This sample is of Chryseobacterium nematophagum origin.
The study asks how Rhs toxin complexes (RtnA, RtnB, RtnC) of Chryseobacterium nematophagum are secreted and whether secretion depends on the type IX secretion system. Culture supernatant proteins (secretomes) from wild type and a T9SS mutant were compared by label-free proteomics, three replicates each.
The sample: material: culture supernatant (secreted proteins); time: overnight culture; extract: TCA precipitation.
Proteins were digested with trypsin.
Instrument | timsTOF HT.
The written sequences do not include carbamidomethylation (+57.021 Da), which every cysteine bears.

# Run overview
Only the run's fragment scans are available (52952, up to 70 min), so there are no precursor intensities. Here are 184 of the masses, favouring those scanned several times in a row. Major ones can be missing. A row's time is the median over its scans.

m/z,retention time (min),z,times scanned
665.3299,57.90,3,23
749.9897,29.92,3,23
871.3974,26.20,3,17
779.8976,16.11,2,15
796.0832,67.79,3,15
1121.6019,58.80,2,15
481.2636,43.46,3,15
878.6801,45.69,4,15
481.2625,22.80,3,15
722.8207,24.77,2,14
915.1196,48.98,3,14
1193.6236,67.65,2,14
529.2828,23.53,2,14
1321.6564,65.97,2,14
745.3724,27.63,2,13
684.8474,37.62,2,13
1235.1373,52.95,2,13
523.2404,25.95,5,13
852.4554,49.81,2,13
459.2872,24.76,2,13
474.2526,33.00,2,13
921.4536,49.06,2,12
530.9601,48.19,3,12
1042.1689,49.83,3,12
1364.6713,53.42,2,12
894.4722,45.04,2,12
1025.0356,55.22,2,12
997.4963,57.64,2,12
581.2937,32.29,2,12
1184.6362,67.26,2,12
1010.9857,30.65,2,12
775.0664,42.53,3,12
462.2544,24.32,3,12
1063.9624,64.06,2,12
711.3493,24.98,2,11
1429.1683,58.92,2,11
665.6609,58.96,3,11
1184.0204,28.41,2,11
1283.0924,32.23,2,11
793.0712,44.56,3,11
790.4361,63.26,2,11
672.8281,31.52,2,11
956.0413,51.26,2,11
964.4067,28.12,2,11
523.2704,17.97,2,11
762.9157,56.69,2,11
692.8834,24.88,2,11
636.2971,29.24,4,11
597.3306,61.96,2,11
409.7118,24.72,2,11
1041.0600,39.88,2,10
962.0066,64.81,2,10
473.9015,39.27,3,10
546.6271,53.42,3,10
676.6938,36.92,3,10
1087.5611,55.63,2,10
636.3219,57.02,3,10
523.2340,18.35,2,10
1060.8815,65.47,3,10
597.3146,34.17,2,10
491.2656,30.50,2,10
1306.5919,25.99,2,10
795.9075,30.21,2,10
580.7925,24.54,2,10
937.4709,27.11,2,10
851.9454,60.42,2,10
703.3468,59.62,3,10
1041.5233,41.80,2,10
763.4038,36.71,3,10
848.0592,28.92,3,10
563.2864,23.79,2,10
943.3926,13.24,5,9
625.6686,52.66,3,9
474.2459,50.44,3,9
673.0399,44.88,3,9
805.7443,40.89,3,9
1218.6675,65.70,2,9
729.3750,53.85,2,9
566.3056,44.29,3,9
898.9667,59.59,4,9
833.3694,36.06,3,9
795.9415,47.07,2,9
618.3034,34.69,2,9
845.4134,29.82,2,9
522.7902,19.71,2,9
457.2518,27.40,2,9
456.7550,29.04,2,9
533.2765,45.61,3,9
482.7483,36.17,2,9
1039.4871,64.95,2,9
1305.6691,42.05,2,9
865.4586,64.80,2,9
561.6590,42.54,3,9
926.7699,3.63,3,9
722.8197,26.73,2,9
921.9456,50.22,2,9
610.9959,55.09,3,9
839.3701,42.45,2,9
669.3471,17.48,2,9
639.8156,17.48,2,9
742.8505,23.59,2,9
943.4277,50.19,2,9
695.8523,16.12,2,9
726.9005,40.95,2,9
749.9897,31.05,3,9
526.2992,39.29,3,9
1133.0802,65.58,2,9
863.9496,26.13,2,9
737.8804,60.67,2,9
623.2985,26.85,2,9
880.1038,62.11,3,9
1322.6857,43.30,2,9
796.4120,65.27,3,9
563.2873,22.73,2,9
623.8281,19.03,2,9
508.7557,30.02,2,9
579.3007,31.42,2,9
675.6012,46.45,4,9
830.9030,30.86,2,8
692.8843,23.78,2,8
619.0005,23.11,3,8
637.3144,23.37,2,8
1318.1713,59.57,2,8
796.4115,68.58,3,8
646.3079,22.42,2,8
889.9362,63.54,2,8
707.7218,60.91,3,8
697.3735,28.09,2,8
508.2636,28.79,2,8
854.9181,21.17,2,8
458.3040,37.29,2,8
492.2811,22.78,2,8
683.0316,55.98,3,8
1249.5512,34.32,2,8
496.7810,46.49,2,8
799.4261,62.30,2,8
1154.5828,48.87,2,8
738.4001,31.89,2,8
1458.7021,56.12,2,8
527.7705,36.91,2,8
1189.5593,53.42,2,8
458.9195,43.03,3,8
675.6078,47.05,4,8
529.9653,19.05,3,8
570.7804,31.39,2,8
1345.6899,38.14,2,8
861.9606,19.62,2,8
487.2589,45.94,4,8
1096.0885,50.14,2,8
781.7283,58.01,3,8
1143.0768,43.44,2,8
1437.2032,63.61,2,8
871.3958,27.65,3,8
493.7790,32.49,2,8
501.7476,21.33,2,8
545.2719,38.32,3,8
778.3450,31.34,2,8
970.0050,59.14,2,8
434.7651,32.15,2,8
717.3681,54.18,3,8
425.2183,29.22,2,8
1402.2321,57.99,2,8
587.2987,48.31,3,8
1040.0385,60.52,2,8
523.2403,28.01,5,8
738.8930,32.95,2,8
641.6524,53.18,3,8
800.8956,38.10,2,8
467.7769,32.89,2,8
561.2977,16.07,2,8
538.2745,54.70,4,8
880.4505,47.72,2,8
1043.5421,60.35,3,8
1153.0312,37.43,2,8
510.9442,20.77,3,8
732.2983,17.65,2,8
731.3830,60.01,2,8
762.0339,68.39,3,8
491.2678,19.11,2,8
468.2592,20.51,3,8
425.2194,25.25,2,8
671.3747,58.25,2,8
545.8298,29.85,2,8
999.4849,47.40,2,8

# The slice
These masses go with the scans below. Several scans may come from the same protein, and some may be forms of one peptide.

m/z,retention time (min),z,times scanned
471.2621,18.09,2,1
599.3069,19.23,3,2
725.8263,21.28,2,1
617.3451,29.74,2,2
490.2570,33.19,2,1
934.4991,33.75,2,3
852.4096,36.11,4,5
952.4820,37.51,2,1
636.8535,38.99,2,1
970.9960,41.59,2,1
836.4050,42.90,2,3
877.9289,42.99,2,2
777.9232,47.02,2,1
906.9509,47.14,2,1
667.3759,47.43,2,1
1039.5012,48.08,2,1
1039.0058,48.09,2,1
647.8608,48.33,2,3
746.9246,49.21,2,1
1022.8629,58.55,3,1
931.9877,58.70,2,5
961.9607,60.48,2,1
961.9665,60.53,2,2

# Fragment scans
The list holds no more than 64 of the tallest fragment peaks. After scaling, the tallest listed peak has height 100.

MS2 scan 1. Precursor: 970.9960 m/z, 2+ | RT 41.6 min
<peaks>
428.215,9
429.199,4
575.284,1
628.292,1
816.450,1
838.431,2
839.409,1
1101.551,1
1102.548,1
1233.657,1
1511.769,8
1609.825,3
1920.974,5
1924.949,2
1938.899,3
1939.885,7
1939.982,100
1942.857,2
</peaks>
Sequence: KTDLTGSITALSTEDFNK - weak, 60%
Annotation:
816.450: b8

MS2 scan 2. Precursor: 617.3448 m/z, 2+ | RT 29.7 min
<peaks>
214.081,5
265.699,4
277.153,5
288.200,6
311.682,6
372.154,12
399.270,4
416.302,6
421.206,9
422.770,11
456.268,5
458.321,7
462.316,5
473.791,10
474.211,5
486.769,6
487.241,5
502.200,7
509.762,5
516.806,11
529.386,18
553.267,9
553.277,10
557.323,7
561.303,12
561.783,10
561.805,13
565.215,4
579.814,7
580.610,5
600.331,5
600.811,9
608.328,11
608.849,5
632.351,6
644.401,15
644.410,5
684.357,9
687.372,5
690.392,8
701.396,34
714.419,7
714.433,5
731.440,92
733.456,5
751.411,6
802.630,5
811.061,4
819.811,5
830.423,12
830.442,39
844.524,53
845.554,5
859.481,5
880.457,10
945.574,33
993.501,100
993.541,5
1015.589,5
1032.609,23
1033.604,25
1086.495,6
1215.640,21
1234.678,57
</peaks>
Sequence: SNSTISDLKLR - very strong, 99%
Annotation:
288.200: y2
416.302: y3
529.386: y4
644.410: y5
731.440: y6
844.524: y7
422.770: y7++
945.574: y8
1032.609: y9
516.806: y9++
399.270: y3-NH3
714.419: y6-NH3
1015.589: y9-NH3
372.154: b4-H2O
608.328: parent-H2O++
1033.604: y9 13C

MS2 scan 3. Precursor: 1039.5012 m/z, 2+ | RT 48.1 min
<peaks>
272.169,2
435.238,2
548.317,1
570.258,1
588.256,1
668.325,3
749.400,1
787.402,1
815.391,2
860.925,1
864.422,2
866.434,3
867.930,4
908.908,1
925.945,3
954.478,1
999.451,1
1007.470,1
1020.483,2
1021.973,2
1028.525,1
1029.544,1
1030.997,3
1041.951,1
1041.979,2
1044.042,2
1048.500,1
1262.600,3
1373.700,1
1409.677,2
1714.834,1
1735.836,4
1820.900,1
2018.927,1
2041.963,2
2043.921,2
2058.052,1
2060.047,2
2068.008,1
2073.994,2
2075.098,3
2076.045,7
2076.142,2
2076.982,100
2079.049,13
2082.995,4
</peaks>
Sequence: NLDPEVFNNGIDNSIYPR isolated at M+1 - weak, 55%; else NLDPEVFNN[Deamidated]GIDNSIYPR - very weak, 25%; else NLDPEVFN[Deamidated]NGIDNSIYPR - very weak, 5%
Annotation (best match):
272.169: y2
435.238: y3
548.317: y4
749.400: y6
864.422: y7
1262.600: y11
1409.677: y12
867.930: y15++
668.325: b6
815.391: b7
787.402: a7

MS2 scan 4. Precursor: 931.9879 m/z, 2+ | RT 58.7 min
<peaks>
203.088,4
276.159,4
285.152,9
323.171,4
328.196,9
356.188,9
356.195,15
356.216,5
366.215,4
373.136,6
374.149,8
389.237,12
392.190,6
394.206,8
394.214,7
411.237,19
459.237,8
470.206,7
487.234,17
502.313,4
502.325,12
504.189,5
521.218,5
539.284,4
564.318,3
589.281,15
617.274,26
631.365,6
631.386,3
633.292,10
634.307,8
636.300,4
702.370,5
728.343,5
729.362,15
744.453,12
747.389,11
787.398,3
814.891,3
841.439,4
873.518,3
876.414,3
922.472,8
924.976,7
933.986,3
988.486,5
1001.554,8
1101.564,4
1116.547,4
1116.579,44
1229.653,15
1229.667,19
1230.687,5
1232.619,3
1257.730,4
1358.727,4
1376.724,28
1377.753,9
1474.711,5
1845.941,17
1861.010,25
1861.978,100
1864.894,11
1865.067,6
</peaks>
Sequence: unknown

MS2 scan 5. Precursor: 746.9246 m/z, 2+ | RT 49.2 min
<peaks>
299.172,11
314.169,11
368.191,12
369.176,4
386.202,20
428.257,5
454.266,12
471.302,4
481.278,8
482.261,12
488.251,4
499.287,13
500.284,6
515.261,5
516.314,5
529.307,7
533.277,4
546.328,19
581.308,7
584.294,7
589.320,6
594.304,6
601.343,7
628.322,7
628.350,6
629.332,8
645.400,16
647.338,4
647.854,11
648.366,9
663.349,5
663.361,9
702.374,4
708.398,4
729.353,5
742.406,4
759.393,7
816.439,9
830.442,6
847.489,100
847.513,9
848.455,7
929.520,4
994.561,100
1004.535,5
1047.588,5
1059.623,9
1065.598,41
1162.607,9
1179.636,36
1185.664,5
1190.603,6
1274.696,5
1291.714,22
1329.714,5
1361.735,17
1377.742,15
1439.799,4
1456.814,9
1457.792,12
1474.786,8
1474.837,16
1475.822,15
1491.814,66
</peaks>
Sequence: ISLNAFTTVNTLAK - very strong, 99%
Annotation:
546.328: y5
645.400: y6
847.489: y8
994.561: y9
1065.598: y10
1179.636: y11
428.257: b4
499.287: b5
848.455: b8
1162.607: b11
529.307: y5-NH3
1047.588: y10-H2O
581.308: y11-H2O++
1274.696: y12-H2O
1361.735: y13-H2O
481.278: b5-H2O
482.261: b5-NH3
628.350: b6-H2O
629.332: b6-NH3
830.442: b8-H2O
929.520: b9-H2O
1329.714: b13-NH3
299.172: internal LNA

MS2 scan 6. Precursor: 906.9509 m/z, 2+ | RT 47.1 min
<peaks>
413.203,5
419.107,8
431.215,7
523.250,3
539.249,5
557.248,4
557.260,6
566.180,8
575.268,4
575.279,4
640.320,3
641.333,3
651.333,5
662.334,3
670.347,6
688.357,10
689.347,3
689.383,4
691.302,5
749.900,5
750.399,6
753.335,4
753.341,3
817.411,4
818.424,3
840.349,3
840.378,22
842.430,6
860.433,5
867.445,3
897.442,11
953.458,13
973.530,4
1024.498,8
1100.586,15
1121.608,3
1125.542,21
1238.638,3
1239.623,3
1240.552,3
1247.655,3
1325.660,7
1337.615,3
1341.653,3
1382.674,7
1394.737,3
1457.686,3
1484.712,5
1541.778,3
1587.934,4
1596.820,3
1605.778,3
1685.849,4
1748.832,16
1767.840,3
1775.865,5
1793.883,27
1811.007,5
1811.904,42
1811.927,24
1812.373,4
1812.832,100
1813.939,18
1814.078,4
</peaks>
Sequence: TDLTGSITALSTEDFNK - very strong, 99%
Annotation:
523.250: y4
753.341: y6
840.378: y7
953.458: y8
1024.498: y9
1125.542: y10
1238.638: y11
1325.660: y12
1382.674: y13
1596.820: y15
431.215: b4
575.268: b6
688.357: b7
860.433: b9
973.530: b10
413.203: b4-H2O
557.260: b6-H2O
670.347: b7-H2O
842.430: b9-H2O

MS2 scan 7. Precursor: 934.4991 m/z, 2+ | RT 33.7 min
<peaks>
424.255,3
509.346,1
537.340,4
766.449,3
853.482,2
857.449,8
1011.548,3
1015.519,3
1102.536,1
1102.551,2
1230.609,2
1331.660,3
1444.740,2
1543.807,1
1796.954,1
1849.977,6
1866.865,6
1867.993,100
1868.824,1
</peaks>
Sequence: APGVVITQSGTPGNEATIR - strong, 90%
Annotation:
857.449: y8
1015.519: y10
1102.551: y11
1230.609: y12
1331.660: y13
1444.740: y14
1543.807: y15
1796.954: y18
424.255: b5
537.340: b6
766.449: b8
853.482: b9
1011.548: b11
509.346: a6
1867.993: parent

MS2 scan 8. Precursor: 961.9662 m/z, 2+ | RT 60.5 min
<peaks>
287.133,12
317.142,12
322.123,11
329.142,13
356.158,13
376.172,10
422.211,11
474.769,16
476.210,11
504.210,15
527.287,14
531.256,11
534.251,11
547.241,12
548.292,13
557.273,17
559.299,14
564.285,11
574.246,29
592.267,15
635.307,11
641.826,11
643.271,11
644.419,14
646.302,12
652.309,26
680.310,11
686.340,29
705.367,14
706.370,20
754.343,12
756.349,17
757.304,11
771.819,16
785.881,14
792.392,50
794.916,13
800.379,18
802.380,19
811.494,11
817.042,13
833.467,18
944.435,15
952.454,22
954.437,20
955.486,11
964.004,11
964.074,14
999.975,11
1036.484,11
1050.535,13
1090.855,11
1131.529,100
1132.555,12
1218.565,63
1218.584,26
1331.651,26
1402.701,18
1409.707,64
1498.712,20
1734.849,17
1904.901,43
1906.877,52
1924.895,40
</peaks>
Sequence: STANFALSPSFFDDYLK - strong, 90%
Annotation:
800.379: y6
1131.529: y9
1218.565: y10
1331.651: y11
1402.701: y12
1734.849: y15
592.267: b6
705.367: b7
792.392: b8
635.307: y5-H2O
557.273: y9-H2O++
356.158: b4-H2O
504.210: b5-NH3
287.133: internal TAN

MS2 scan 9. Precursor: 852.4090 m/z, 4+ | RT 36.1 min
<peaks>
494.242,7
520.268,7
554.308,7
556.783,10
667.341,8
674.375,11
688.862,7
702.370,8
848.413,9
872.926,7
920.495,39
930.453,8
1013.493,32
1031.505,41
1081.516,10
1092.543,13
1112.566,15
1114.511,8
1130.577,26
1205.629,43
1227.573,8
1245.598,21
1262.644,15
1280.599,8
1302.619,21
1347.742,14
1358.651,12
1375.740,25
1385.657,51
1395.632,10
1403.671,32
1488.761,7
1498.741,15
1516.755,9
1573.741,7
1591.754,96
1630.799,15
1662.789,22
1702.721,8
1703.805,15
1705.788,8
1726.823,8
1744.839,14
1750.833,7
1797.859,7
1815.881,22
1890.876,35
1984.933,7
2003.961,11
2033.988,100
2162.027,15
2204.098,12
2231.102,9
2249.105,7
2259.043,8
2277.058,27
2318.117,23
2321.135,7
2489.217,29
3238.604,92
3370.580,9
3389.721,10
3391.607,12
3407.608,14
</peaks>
Sequence: SHLNHINNTVDGTINNAPVDFNNTHFSTANK - strong, 95%
Annotation:
520.268: y5
667.341: y6
1280.599: y11
1395.632: y12
1591.754: y14
1662.789: y15
1890.876: y17
2003.961: y18
2162.027: y20
1081.516: y20++
2277.058: y21
702.370: b6
930.453: b8
1031.505: b9
1130.577: b10
1245.598: b11
1302.619: b12
1403.671: b13
1516.755: b14
1630.799: b15
1744.839: b16
872.926: b16++
1815.881: b17
1573.741: b29++
2259.043: y21-H2O
1013.493: b9-H2O
1112.566: b10-H2O
556.783: b10-H2O++
1385.657: b13-H2O
1498.741: b14-H2O
1726.823: b16-H2O
1797.859: b17-H2O
674.375: a6
1488.761: a14
1703.805: parent++

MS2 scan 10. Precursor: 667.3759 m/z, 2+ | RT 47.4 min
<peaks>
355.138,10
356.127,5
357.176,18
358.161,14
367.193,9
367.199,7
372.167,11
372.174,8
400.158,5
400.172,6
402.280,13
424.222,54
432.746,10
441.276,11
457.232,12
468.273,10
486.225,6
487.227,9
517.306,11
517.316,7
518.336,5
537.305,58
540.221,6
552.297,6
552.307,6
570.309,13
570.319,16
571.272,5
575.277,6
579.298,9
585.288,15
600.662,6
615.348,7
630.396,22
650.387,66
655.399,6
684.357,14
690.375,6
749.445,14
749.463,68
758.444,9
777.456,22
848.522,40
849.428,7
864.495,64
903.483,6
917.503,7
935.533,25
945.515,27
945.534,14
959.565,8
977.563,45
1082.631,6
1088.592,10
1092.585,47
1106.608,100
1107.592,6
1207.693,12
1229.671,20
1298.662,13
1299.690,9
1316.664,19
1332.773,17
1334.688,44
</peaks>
Sequence: NIEEVVLIGYGK - very strong, 99%
Annotation:
367.199: y3
424.222: y4
537.305: y5
650.387: y6
749.463: y7
848.522: y8
977.563: y9
1106.608: y10
357.176: b3
486.225: b4
585.288: b5
684.357: b6
959.565: y9-H2O
1088.592: y10-H2O
358.161: internal EEV
372.174: internal IEE
457.232: internal EEVV

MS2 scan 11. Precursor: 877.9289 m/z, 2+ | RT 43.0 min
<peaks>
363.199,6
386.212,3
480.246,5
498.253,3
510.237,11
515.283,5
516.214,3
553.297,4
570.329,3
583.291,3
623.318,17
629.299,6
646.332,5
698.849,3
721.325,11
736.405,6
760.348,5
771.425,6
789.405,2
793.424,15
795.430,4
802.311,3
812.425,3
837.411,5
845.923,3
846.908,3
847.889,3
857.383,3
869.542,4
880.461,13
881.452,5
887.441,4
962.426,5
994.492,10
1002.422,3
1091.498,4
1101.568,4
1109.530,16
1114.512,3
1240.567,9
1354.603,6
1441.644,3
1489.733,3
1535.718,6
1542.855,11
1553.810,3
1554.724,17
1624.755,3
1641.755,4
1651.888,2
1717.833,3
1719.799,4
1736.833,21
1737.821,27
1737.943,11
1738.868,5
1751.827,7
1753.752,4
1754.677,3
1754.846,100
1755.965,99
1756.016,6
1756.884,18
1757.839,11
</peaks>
Sequence: LSLSNMDNSGLLM[Oxidation]TSR - very strong, 99%
Annotation:
363.199: y3
510.237: y4
623.318: y5
736.405: y6
793.424: y7
880.461: y8
994.492: y9
1109.530: y10
1240.567: y11
1354.603: y12
1441.644: y13
721.325: y13++
1554.724: y14
1641.755: y15
515.283: b5
962.426: b9
498.253: b5-NH3
629.299: b6-NH3
857.383: b8-H2O
1002.422: b10-NH3
1114.512: b11-H2O
845.923: parent-CH4SO++
1754.846: parent

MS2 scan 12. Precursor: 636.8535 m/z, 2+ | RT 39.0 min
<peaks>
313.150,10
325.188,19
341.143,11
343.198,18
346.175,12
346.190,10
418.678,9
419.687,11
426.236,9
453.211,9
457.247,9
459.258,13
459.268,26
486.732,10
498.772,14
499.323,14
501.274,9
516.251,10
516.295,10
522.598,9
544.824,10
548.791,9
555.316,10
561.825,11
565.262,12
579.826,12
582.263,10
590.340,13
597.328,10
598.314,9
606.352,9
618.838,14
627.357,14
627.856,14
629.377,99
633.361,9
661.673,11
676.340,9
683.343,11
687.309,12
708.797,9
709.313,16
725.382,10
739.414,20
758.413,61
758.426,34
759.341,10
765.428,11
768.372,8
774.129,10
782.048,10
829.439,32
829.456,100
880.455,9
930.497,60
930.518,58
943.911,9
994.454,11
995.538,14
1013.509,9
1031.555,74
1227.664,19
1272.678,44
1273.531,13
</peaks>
Sequence: GAITTAEGLINGR - very strong, 99%
Annotation:
346.190: y3
459.268: y4
629.377: y6
758.413: y7
829.456: y8
930.497: y9
1031.555: y10
343.198: b4
555.316: y5-NH3
457.247: y9-NH3++
325.188: b4-H2O
426.236: b5-H2O
683.343: b8-H2O
627.856: parent-H2O++

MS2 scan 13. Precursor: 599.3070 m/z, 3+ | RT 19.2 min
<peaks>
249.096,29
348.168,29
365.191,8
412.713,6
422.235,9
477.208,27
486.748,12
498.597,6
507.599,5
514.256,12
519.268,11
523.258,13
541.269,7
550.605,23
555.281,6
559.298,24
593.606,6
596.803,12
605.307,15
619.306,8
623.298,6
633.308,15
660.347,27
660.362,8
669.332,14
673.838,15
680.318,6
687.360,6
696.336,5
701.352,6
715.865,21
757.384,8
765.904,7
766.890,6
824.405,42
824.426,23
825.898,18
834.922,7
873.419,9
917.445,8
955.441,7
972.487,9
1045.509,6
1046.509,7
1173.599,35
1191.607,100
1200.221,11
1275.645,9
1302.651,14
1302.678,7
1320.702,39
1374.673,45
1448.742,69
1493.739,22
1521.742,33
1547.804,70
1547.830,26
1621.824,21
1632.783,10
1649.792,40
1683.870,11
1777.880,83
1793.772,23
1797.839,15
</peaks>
Sequence: no reliable match

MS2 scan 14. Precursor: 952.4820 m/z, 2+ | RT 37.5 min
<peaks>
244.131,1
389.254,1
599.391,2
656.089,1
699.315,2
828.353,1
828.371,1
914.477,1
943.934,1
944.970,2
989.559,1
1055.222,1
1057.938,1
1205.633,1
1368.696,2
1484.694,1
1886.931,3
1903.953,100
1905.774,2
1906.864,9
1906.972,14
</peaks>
Sequence: KMEFYESTTTSPIITR - strong, 90%
Annotation:
389.254: y3
599.391: y5
989.559: y9
1205.633: y11
1368.696: y12
699.315: b5
828.353: b6
1903.953: parent

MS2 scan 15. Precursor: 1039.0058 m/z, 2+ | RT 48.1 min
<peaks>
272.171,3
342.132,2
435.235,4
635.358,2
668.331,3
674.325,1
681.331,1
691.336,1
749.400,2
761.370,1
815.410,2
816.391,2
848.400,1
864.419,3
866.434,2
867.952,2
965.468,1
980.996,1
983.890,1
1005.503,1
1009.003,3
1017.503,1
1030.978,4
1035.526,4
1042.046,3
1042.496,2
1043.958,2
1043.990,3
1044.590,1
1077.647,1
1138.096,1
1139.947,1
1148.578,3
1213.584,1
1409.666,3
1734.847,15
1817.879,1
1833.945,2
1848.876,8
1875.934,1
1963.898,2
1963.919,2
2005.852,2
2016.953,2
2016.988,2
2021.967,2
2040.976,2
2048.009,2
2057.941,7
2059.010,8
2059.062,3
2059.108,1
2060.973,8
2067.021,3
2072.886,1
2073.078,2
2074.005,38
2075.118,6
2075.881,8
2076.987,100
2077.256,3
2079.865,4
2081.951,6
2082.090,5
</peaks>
Sequence: NLDPEVFNNGIDNSIYPR - strong, 90%
Annotation:
272.171: y2
435.235: y3
635.358: y5
749.400: y6
864.419: y7
1148.578: y10
1409.666: y12
1734.847: y15
668.331: b6
1213.584: b11
1017.503: y9-NH3
2076.987: parent

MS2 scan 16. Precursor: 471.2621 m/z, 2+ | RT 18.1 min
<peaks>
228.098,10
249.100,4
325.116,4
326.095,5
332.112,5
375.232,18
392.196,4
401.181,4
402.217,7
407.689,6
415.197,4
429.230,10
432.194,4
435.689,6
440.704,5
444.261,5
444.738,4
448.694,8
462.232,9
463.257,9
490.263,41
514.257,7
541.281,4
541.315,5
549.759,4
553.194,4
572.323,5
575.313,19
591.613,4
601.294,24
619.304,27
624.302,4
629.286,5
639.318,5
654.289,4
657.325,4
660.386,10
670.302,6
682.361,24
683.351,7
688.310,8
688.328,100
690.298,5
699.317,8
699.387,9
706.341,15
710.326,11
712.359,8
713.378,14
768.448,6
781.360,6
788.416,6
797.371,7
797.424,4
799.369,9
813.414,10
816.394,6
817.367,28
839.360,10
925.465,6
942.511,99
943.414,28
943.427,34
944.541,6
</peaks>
Sequence: no peptide assigned

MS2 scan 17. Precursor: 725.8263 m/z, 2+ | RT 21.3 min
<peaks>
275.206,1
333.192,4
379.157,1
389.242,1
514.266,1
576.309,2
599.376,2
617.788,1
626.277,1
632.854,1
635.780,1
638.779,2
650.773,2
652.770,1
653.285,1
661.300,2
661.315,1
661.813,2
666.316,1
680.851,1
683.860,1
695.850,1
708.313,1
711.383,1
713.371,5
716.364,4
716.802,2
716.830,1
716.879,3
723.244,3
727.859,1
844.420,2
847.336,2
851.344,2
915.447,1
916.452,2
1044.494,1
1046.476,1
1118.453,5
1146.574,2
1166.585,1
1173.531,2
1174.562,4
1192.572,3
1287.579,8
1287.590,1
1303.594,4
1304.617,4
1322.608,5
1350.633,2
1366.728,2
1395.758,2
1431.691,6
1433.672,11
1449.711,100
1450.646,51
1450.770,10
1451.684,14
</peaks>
Sequence: YNEEAMHKDWK - strong, 90%
Annotation:
333.192: y2
576.309: y4
713.371: y5
844.420: y6
915.447: y7
1044.494: y8
1173.531: y9
1287.579: y10
1118.453: b9
652.770: b10++
635.780: y10-NH3++
379.157: a3
1450.646: parent

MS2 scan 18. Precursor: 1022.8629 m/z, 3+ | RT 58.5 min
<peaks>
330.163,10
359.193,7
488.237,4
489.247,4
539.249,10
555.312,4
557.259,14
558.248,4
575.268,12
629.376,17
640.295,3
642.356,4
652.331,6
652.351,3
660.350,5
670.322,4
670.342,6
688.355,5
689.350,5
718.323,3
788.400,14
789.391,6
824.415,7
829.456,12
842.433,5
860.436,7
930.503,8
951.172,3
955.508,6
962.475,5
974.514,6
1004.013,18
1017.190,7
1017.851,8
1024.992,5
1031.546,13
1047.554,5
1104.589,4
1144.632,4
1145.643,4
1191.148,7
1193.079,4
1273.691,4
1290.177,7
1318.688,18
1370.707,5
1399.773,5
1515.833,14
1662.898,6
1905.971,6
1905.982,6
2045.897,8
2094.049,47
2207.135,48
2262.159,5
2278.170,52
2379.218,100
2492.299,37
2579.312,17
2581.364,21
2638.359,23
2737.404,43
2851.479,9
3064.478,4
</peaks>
Against scan 6, this peptide measures about 1253.68 Da heavier. Shared peaks include scan 6's b6, b7 and b9. Moved by the same mass: that scan's y7 to 2094.049 (y20 here), y8 to 2207.135 (y21 here), y9 to 2278.170 (y22 here), y10 to 2379.218 (y23 here), y11 to 2492.299 (y24 here).
Sequence: TDLTGSITALSTEDFNKGAITTAEGLINGR - very strong, 99%
Annotation:
629.376: y6
829.456: y8
930.503: y9
1031.546: y10
1144.632: y11
1905.971: y18
1004.013: y19++
2094.049: y20
2207.135: y21
2278.170: y22
2379.218: y23
2492.299: y24
2579.312: y25
1290.177: y25++
1318.688: y26++
2737.404: y27
330.163: b3
488.237: b5
575.268: b6
688.355: b7
789.391: b8
860.436: b9
557.259: b6-H2O
670.342: b7-H2O
842.433: b9-H2O
955.508: b10-H2O
1017.190: parent-NH3+++
359.193: internal LTGS
1145.643: y11 13C

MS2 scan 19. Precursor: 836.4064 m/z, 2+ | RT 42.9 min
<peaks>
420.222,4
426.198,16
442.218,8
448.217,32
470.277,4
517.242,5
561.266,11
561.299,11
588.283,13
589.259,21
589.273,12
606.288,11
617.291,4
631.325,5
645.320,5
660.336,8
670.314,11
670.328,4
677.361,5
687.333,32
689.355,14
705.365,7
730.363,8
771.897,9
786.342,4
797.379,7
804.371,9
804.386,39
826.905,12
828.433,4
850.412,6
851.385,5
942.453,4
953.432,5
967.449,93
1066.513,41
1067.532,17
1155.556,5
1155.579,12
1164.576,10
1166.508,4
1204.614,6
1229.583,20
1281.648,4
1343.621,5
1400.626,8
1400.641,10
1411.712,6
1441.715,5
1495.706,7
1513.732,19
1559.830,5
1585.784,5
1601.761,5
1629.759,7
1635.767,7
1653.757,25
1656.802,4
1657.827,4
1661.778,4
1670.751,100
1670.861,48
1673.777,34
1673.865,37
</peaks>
Sequence: ASLGNYVYDQISADR - very strong, 99%
Annotation:
448.217: y4
561.299: y5
689.355: y6
804.386: y7
967.449: y8
1066.513: y9
1229.583: y10
1343.621: y11
1400.641: y12
1513.732: y13
606.288: b6
705.365: b7
1495.706: y13-H2O
426.198: b5-NH3
588.283: b6-H2O
589.259: b6-NH3
850.412: b8-H2O
851.385: b8-NH3
677.361: a7

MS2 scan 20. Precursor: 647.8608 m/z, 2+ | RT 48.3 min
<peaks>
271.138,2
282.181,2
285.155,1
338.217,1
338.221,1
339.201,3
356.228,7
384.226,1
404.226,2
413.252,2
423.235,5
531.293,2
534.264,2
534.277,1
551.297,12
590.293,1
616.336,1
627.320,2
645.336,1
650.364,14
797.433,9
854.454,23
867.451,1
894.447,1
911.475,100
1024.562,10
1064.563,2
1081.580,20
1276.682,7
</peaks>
Sequence: GGVGLGGFVQTFR - strong, 90%
Annotation:
423.235: y3
551.297: y4
650.364: y5
797.433: y6
854.454: y7
911.475: y8
1024.562: y9
1081.580: y10
271.138: b4
384.226: b5
645.336: b8
534.264: y4-NH3
894.447: y8-NH3
1064.563: y10-NH3
627.320: b8-H2O
356.228: a5
285.155: internal GLGG

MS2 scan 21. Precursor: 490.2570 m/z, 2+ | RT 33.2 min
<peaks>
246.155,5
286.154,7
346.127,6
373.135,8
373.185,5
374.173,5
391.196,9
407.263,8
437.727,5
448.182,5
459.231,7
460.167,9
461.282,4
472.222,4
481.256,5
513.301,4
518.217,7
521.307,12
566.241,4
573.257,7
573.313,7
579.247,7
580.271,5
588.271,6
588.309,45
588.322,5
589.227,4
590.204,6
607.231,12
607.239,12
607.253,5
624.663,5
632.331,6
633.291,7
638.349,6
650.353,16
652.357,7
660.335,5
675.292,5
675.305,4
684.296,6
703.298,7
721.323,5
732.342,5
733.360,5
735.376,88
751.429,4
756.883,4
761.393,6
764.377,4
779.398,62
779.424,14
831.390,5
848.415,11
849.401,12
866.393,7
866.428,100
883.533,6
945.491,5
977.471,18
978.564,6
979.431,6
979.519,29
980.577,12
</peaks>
Sequence: ISEENFLK - very strong, 99%
Annotation:
407.263: y3
521.307: y4
650.353: y5
779.398: y6
866.428: y7
573.257: b5
632.331: y5-H2O
761.393: y6-H2O
848.415: y7-H2O
849.401: y7-NH3
703.298: b6-NH3
481.256: parent-H2O++
979.519: parent
346.127: internal SEE
373.135: internal EEN
460.167: internal SEEN

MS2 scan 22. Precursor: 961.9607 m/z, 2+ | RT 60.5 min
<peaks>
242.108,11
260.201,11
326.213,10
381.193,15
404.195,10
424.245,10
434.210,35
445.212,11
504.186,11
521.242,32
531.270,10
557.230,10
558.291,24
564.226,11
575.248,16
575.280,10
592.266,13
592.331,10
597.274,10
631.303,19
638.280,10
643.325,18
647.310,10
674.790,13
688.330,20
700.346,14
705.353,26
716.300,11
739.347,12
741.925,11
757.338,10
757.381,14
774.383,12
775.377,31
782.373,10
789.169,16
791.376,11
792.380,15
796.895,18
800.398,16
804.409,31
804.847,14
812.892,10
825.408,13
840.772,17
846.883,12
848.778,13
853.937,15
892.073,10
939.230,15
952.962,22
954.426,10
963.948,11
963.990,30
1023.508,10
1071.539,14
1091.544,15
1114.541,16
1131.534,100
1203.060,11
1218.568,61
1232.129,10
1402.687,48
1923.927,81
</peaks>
The same precursor as scan 8 and at about the same time. Shared peaks include that scan's b6, b7, b8, y6, y9, y10 and y12.
Sequence: STANFALSPSFFDDYLK - strong, 90%
Annotation:
260.201: y2
800.398: y6
1131.534: y9
1218.568: y10
1402.687: y12
775.377: y13++
521.242: b5
592.266: b6
705.353: b7
792.380: b8
782.373: y6-H2O
575.248: b6-NH3
688.330: b7-NH3
774.383: b8-H2O
952.962: parent-H2O++
404.195: internal ANFA

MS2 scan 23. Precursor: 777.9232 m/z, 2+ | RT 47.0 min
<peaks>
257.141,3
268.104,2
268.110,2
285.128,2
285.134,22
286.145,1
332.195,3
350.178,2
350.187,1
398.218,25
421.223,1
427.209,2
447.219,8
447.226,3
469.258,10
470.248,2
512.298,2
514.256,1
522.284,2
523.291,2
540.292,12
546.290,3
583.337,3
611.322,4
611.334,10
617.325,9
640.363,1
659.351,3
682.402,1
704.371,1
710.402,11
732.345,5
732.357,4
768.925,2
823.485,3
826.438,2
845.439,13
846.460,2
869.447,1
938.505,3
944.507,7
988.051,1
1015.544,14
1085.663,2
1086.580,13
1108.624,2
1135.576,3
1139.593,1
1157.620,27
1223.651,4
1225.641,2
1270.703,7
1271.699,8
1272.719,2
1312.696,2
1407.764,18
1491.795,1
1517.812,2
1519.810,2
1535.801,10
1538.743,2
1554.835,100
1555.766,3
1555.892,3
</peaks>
Sequence: FHIAAAVLDAVDQGK - very strong, 99%
Annotation:
332.195: y3
447.219: y4
546.290: y5
617.325: y6
732.357: y7
845.439: y8
944.507: y9
1015.544: y10
1086.580: y11
1157.620: y12
1270.703: y13
1407.764: y14
704.371: y14++
285.134: b2
398.218: b3
469.258: b4
540.292: b5
611.334: b6
710.402: b7
823.485: b8
938.505: b9
1108.624: b11
1223.651: b12
1139.593: y12-H2O
522.284: b5-H2O
257.141: a2
512.298: a5
583.337: a6
682.402: a7
768.925: parent-H2O++
1554.835: parent
1271.699: y13 13C

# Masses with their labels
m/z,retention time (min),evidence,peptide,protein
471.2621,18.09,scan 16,not assigned,-
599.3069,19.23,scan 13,not assigned,-
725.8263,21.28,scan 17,YNEEAMHKDWK,bla-A
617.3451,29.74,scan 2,SNSTISDLKLR,a variant or close relative of SusC/RagA family TonB-linked outer membrane protein (A0A3M7TF19)
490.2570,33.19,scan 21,ISEENFLK,SusC/RagA family TonB-linked outer membrane protein (A0A3M7TF19)
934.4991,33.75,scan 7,APGVVITQSGTPGNEATIR,SusC/RagA family TonB-linked outer membrane protein (A0A3M7TF19)
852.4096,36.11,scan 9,SHLNHINNTVDGTINNAPVDFNNTHFSTANK,SusC/RagA family TonB-linked outer membrane protein (A0A3M7TF19)
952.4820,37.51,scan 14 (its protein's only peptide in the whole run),KMEFYESTTTSPIITR,TauD/TfdA family dioxygenase (A0A3M7L983) (rests on one peptide)
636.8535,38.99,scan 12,GAITTAEGLINGR,SusC/RagA family TonB-linked outer membrane protein (A0A3M7TF19)
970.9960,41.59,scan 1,KTDLTGSITALSTEDFNK (uncertain),"SusC/RagA family TonB-linked outer membrane protein (A0A3M7TF19), if the peptide is right"
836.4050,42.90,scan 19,ASLGNYVYDQISADR,SusC/RagA family TonB-linked outer membrane protein (A0A3M7TF19)
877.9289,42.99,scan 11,LSLSNMDNSGLLM[Oxidation]TSR,SusC/RagA family TonB-linked outer membrane protein (A0A3M7TF19)
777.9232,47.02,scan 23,FHIAAAVLDAVDQGK,bla-A
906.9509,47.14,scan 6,TDLTGSITALSTEDFNK,SusC/RagA family TonB-linked outer membrane protein (A0A3M7TF19)
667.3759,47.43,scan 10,NIEEVVLIGYGK,SusC/RagA family TonB-linked outer membrane protein (A0A3M7TF19)
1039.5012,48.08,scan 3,NLDPEVFNNGIDNSIYPR isolated at M+1 (modification uncertain),SusC/RagA family TonB-linked outer membrane protein (A0A3M7TF19)
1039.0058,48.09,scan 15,NLDPEVFNNGIDNSIYPR,SusC/RagA family TonB-linked outer membrane protein (A0A3M7TF19)
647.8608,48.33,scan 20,GGVGLGGFVQTFR,SusC/RagA family TonB-linked outer membrane protein (A0A3M7TF19)
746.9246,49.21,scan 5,ISLNAFTTVNTLAK,SusC/RagA family TonB-linked outer membrane protein (A0A3M7TF19)
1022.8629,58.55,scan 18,TDLTGSITALSTEDFNKGAITTAEGLINGR,SusC/RagA family TonB-linked outer membrane protein (A0A3M7TF19)
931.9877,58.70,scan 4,not assigned,-
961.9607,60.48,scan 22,STANFALSPSFFDDYLK,SusC/RagA family TonB-linked outer membrane protein (A0A3M7TF19)
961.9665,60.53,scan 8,STANFALSPSFFDDYLK,SusC/RagA family TonB-linked outer membrane protein (A0A3M7TF19)

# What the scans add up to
- Scans 2, 3, 5, 6, 7, 8, 9, 10, 11, 12, 15, 18, 19, 20, 21 and 22: 14 peptides of SusC/RagA family TonB-linked outer membrane protein (D1631_09325, A0A3M7TF19) or of its close relatives. Scan 1 may belong here too.
- Scans 17 and 23: 2 peptides of Beta-lactamase (bla-A, A0A3M7L7C7). These scans cover residues 66-80 and 160-170 of its 292 residues.